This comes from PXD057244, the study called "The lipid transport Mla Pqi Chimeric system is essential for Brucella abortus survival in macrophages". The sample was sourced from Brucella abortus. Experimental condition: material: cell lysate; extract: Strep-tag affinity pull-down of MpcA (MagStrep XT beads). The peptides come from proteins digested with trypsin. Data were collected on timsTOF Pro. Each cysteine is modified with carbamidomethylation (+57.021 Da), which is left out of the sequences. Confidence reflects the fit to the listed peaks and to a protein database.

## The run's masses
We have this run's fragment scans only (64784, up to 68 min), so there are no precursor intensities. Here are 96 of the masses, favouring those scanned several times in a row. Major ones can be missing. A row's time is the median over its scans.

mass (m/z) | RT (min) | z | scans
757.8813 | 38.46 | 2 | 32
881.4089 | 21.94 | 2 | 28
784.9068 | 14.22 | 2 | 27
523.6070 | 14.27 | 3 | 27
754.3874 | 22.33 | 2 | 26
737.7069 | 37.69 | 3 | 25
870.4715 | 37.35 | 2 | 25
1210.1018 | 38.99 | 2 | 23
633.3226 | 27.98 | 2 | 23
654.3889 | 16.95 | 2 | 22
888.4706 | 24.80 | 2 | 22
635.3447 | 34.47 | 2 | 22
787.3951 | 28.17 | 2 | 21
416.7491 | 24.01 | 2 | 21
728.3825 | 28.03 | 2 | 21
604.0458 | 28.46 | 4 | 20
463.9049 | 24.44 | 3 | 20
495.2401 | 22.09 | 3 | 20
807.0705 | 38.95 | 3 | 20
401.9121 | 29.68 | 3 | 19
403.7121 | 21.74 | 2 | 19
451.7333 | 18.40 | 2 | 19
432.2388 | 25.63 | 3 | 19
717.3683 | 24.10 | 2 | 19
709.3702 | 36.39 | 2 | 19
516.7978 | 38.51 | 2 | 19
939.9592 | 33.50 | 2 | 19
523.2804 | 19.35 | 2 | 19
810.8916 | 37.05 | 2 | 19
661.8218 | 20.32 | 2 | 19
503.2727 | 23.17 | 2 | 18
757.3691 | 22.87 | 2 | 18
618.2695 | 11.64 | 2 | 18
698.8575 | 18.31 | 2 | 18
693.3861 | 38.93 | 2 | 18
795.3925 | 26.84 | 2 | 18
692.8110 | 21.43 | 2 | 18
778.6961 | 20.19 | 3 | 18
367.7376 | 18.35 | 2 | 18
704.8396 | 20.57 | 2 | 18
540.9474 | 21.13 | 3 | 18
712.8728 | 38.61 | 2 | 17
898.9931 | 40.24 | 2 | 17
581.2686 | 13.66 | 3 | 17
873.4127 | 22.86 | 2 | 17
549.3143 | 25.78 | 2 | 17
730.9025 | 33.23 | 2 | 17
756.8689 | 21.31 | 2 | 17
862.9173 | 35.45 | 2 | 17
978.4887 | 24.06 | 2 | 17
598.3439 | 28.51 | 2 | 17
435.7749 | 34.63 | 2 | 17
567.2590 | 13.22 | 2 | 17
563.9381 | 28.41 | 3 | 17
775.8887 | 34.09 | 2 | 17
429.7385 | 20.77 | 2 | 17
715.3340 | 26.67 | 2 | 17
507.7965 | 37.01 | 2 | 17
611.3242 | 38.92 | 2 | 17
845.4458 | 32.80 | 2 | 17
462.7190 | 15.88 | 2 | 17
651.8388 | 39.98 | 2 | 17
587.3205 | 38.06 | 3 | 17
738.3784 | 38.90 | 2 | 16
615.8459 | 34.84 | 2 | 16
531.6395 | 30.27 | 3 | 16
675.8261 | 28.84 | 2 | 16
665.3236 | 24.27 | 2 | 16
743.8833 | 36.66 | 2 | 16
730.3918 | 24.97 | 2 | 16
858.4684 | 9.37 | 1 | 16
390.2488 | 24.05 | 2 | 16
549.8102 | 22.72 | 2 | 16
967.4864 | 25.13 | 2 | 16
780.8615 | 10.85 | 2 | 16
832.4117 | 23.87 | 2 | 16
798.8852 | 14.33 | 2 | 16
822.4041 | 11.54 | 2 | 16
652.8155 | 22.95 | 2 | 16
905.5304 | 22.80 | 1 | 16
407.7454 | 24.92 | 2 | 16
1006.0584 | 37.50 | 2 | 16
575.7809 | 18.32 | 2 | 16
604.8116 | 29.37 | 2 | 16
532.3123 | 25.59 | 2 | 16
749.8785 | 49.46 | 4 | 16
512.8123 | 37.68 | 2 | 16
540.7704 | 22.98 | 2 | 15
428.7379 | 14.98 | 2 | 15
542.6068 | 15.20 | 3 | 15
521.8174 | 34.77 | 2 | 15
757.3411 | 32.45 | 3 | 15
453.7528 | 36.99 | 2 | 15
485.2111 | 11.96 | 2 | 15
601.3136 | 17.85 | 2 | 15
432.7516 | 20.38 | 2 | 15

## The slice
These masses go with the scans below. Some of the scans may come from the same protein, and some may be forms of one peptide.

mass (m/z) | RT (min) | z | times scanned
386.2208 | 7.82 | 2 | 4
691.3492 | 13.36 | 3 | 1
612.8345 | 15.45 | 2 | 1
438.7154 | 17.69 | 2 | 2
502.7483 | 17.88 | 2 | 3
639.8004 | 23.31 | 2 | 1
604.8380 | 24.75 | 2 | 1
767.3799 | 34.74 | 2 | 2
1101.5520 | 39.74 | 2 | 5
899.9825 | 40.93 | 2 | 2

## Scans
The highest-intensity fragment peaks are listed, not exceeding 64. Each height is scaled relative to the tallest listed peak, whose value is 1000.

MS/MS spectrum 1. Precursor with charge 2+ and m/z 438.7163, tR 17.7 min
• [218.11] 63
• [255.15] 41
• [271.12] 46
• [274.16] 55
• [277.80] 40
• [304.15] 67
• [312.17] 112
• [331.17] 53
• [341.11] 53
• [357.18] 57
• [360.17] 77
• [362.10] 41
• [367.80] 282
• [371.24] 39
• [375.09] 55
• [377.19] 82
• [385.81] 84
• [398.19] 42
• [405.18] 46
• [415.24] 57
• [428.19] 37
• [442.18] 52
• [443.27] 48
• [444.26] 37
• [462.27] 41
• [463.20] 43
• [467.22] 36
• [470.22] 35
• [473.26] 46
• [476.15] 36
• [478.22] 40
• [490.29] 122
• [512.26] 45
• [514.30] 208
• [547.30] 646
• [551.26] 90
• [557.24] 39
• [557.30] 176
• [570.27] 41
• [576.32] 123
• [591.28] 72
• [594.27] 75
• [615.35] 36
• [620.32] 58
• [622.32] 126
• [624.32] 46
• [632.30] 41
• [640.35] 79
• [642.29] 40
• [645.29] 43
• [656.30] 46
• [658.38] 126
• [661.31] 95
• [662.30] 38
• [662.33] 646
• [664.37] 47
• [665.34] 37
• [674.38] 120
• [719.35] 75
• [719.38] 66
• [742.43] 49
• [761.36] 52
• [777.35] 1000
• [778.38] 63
Explained peaks: [(274.16, "y_5 2+"), (357.18, "internal DGIA"), (360.17, "y_3-NH3"), (377.19, "y_3"), (473.26, "y_4-NH3"), (490.29, "y_4"), (547.30, "y_5"), (645.29, "y_6-NH3"), (662.33, "y_6"), (777.35, "y_7")]
Proposed sequence: VDDGIAMR 99%
From: DNA primase (dnaG, Q57C31)

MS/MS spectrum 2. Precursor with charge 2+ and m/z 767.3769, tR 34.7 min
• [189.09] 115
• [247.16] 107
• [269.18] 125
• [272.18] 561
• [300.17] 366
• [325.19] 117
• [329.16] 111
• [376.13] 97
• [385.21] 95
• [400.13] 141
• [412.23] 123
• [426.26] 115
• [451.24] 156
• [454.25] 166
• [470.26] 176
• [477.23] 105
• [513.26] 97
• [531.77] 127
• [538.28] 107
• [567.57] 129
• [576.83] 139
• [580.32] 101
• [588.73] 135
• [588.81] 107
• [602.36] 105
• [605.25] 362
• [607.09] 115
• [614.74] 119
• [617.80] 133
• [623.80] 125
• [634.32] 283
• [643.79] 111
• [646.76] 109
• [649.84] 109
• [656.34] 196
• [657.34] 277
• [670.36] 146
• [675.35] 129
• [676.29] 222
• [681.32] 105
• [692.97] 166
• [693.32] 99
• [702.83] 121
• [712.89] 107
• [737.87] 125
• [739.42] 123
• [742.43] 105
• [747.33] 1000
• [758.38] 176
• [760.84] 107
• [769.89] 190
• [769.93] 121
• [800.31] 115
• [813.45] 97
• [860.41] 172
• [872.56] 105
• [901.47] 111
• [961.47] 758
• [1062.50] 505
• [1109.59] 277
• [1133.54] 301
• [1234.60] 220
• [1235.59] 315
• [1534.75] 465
Explained peaks: [(272.18, "a_2"), (300.17, "b_2"), (385.21, "internal LAAE"), (454.25, "b_4-H2O"), (531.77, "y_10 2+"), (605.25, "y_5"), (617.80, "y_12 2+"), (656.34, "b_6-H2O"), (676.29, "y_6"), (747.33, "y_7"), (758.38, "prec-H2O 2+"), (860.41, "y_8"), (961.47, "y_9"), (1062.50, "y_10"), (1133.54, "y_11"), (1234.60, "y_12")]
Proposed sequence: LWTATTLAAEDDAR 99%
From: DNA primase (dnaG, Q57C31)

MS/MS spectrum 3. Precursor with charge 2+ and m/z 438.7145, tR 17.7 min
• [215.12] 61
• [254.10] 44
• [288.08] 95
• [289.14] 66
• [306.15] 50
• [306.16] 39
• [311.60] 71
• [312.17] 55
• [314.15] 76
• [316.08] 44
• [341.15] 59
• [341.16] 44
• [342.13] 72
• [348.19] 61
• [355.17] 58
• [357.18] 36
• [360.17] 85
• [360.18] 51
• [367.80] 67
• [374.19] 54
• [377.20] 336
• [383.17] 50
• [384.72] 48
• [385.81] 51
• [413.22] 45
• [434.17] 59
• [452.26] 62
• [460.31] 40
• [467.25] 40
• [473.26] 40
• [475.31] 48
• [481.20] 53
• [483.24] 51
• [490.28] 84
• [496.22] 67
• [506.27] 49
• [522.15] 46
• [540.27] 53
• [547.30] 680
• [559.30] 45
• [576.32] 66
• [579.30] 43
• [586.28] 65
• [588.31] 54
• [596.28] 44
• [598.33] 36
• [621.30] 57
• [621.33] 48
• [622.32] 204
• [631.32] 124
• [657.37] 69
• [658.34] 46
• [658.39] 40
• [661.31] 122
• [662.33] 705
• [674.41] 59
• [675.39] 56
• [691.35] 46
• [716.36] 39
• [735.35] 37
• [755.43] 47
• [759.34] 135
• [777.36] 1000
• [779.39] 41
Same precursor as scan 1 and at about the same time. Shared peaks include scan 1's y_3, y_4, y_5, y_6 and y_7.
Explained peaks: [(288.08, "internal DDG"), (289.14, "y_2-NH3"), (306.16, "y_2"), (357.18, "internal DGIA"), (360.17, "y_3-NH3"), (377.20, "y_3"), (473.26, "y_4-NH3"), (490.28, "y_4"), (547.30, "y_5"), (662.33, "y_6"), (759.34, "y_7-H2O"), (777.36, "y_7")]
Proposed sequence: VDDGIAMR 99%
From: DNA primase (dnaG, Q57C31)

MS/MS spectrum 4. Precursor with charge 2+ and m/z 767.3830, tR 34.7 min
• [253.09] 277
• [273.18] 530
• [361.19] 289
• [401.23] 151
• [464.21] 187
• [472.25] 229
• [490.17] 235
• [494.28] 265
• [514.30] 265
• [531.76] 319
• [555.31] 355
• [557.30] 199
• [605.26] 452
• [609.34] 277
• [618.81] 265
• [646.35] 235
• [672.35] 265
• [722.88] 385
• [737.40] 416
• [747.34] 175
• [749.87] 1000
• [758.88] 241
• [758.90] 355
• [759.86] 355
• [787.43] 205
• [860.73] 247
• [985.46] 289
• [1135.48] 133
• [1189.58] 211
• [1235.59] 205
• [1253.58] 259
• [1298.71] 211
The same precursor as scan 2 and at about the same time. The peaks in common include that scan's y_5, y_7 and y_10 2+.
Explained peaks: [(401.23, "b_3"), (472.25, "b_4"), (531.76, "y_10 2+"), (555.31, "b_5-H2O"), (605.26, "y_5"), (747.34, "y_7"), (758.88, "prec-NH3 2+"), (787.43, "b_7")]
Proposed sequence: LWTATTLAAEDDAR 90%
From: DNA primase (dnaG, Q57C31)

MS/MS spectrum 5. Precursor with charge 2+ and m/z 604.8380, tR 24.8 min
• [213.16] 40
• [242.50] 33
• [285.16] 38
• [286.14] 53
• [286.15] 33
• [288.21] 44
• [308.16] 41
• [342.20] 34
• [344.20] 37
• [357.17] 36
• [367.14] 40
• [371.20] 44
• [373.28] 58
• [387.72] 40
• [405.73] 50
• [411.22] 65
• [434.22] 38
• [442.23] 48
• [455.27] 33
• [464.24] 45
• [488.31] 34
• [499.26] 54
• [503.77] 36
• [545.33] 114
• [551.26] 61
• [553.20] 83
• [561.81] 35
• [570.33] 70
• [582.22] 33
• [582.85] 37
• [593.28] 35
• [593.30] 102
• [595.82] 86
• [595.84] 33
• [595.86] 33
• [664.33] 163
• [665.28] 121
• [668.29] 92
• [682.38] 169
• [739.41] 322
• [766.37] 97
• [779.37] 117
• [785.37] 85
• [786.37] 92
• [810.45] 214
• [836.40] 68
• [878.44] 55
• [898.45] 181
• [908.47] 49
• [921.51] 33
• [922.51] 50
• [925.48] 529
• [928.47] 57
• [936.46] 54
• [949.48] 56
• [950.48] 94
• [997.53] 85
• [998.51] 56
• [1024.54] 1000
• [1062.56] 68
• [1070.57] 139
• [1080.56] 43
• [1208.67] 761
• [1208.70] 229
Explained peaks: [(213.16, "internal LV"), (286.14, "internal VDA"), (373.28, "y_3"), (405.73, "y_8 2+"), (488.31, "y_4"), (503.77, "y_10-H2O 2+"), (545.33, "y_5"), (595.84, "prec-H2O 2+"), (664.33, "b_7"), (682.38, "y_6"), (739.41, "y_7"), (810.45, "y_8"), (836.40, "b_9"), (925.48, "y_9"), (949.48, "b_10"), (1024.54, "y_10"), (1062.56, "b_11"), (1208.67, "prec")]
Proposed sequence: ALVDAGHGDLIK 99%
From: DNA primase (dnaG, Q57C31)

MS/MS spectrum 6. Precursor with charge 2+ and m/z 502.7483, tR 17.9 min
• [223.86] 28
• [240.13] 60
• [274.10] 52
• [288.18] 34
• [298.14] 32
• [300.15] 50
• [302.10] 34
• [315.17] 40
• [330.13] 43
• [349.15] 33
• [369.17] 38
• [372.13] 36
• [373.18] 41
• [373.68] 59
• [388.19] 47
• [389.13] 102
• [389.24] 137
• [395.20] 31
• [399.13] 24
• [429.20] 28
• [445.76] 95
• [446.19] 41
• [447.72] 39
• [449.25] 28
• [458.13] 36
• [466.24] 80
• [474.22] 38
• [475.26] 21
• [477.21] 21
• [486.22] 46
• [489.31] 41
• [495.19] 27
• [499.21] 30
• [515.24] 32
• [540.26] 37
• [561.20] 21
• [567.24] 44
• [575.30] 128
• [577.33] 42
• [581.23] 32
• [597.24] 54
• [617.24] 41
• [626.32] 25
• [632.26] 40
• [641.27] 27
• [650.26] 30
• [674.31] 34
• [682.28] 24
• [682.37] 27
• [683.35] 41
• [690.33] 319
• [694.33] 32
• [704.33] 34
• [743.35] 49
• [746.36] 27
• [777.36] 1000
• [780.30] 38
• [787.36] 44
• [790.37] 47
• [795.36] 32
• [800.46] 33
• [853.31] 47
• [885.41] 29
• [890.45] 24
Explained peaks: nothing assigned
Proposed sequence: not identified

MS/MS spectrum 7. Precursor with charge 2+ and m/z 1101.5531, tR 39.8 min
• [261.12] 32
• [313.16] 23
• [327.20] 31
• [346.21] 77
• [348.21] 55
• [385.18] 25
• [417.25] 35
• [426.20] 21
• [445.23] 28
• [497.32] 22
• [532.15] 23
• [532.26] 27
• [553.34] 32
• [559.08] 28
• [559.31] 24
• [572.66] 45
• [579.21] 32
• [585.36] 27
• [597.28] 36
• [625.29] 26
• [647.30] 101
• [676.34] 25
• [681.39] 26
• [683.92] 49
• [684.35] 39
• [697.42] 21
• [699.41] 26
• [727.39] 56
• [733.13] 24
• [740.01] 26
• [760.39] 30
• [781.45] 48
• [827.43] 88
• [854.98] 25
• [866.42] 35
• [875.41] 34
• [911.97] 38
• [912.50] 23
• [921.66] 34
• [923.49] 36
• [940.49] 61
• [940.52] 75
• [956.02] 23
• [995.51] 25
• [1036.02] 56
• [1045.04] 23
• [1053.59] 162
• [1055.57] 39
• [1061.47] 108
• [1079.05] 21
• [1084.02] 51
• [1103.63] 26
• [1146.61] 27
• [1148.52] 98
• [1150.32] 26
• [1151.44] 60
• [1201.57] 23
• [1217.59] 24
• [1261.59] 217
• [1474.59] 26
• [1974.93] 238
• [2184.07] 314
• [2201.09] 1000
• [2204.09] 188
Explained peaks: nothing assigned
Proposed sequence: unknown
Several fragments fit a peptide of similar m/z: IINESGLNVISADDLDDAAQK (2+, m/z 1101.05): y_4 417.25, y_6 647.30, y_8 875.41, b_10 1053.59, y_10 1061.47, y_12 1261.59, y_19 1974.93

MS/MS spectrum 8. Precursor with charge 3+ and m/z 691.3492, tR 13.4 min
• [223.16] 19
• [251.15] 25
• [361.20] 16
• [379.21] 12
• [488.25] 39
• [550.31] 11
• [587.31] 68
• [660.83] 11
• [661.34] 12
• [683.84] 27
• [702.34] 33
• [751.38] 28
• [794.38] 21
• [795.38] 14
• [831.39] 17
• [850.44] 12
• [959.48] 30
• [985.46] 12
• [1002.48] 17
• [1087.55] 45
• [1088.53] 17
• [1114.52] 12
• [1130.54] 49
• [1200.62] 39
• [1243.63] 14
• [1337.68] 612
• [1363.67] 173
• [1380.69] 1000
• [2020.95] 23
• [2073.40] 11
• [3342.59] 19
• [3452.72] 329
Explained peaks: nothing assigned
Proposed sequence: unassigned

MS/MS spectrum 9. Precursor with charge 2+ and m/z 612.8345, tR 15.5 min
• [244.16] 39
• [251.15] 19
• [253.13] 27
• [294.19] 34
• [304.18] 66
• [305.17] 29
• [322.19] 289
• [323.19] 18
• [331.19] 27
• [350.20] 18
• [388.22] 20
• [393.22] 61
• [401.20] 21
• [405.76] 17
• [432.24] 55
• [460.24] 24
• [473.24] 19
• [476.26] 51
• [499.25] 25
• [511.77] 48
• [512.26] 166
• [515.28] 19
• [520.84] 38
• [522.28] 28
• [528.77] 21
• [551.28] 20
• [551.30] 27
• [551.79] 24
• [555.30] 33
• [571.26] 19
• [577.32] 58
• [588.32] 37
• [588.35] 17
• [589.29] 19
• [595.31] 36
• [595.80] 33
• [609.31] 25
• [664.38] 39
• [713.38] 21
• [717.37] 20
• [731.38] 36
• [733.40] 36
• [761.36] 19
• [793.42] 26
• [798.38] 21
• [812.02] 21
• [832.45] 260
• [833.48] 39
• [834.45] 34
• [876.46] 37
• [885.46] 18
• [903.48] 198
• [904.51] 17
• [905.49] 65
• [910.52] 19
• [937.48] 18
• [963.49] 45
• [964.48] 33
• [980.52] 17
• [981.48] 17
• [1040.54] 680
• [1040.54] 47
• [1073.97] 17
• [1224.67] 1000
Explained peaks: [(244.16, "y_2"), (251.15, "internal LH"), (294.19, "a_3"), (304.18, "b_3-H2O"), (322.19, "b_3"), (331.19, "y_3"), (393.22, "b_4"), (432.24, "y_4"), (476.26, "b_5-H2O"), (511.77, "y_10-H2O 2+"), (512.26, "y_10-NH3 2+"), (551.30, "b_6"), (577.32, "y_11 2+"), (664.38, "b_7"), (713.38, "y_7-H2O"), (731.38, "y_7"), (793.42, "b_8"), (832.45, "y_8"), (876.46, "b_9-H2O"), (885.46, "y_9-H2O"), (903.48, "y_9"), (963.49, "b_10-H2O"), (1040.54, "y_10"), (1224.67, "prec")]
Proposed sequence: ALHATGLETSPK 99%
From: Nitrite reductase family protein (BruAb1_1287, Q57CL0)

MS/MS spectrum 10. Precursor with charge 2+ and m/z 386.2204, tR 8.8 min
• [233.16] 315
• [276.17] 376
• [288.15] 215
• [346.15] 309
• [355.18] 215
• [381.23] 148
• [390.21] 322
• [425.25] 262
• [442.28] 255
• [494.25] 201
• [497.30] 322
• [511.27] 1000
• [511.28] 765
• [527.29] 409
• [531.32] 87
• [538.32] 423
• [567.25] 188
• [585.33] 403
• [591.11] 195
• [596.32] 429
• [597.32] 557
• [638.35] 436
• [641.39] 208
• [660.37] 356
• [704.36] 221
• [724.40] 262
Explained peaks: nothing assigned
Proposed sequence: no peptide assigned

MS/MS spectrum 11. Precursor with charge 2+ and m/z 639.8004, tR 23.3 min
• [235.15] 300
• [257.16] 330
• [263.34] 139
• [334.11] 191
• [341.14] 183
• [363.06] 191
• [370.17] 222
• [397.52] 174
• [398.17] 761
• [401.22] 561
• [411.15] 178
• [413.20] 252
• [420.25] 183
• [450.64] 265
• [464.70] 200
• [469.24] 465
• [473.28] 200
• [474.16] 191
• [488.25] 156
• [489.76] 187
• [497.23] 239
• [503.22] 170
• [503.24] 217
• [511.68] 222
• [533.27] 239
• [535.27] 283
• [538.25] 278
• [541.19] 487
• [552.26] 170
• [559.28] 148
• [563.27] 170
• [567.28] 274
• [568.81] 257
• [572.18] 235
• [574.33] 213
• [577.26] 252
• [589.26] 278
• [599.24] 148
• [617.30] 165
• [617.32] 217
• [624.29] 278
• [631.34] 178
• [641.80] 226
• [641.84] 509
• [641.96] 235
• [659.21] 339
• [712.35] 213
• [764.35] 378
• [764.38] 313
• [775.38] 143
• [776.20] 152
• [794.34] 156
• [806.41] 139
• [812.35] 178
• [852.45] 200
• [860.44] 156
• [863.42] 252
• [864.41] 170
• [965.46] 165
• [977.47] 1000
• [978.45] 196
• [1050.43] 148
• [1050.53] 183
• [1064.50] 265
Explained peaks: [(341.14, "b_4-H2O"), (398.17, "b_5-H2O"), (401.22, "y_3"), (497.23, "b_6-H2O"), (617.30, "y_5"), (764.35, "y_6"), (863.42, "y_7"), (977.47, "y_9")]
Proposed sequence: ETAGGVFDTPER 90%
From: DNA primase (dnaG, Q57C31)

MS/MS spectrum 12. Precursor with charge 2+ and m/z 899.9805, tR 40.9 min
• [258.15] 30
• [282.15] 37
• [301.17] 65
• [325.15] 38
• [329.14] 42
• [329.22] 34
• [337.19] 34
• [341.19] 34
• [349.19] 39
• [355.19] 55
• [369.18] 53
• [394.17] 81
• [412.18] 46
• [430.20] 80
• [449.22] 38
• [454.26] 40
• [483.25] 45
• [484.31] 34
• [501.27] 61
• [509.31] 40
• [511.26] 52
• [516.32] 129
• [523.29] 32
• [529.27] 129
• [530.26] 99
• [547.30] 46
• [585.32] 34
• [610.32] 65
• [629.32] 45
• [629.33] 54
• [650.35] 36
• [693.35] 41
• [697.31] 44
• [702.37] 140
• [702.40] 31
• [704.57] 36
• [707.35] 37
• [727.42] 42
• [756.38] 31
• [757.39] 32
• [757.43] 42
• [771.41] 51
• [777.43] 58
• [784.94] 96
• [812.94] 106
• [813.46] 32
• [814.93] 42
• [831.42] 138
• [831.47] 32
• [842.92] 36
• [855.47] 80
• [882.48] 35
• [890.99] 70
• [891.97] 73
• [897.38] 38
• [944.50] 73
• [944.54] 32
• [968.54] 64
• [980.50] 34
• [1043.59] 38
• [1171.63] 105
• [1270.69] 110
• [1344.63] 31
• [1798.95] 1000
Explained peaks: nothing assigned
Proposed sequence: unidentified

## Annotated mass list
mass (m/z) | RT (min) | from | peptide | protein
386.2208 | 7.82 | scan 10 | unlabelled | -
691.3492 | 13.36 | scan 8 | unlabelled | -
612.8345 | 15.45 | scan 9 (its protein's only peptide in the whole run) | ALHATGLETSPK | Nitrite reductase family protein (Q57CL0) (rests on one peptide)
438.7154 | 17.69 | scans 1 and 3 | VDDGIAMR | dnaG
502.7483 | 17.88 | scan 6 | unlabelled | -
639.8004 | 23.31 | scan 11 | ETAGGVFDTPER | dnaG
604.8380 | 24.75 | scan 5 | ALVDAGHGDLIK | dnaG
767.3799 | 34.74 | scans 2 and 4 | LWTATTLAAEDDAR | dnaG
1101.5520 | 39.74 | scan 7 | unlabelled | -
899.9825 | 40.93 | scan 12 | unlabelled | -

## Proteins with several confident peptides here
- Scans 1, 2, 3, 4, 5 and 11: 4 peptides of DNA primase (dnaG, Q57C31). These scans cover residues 384-395, 541-548, 550-561 and 572-585 of its 655 residues.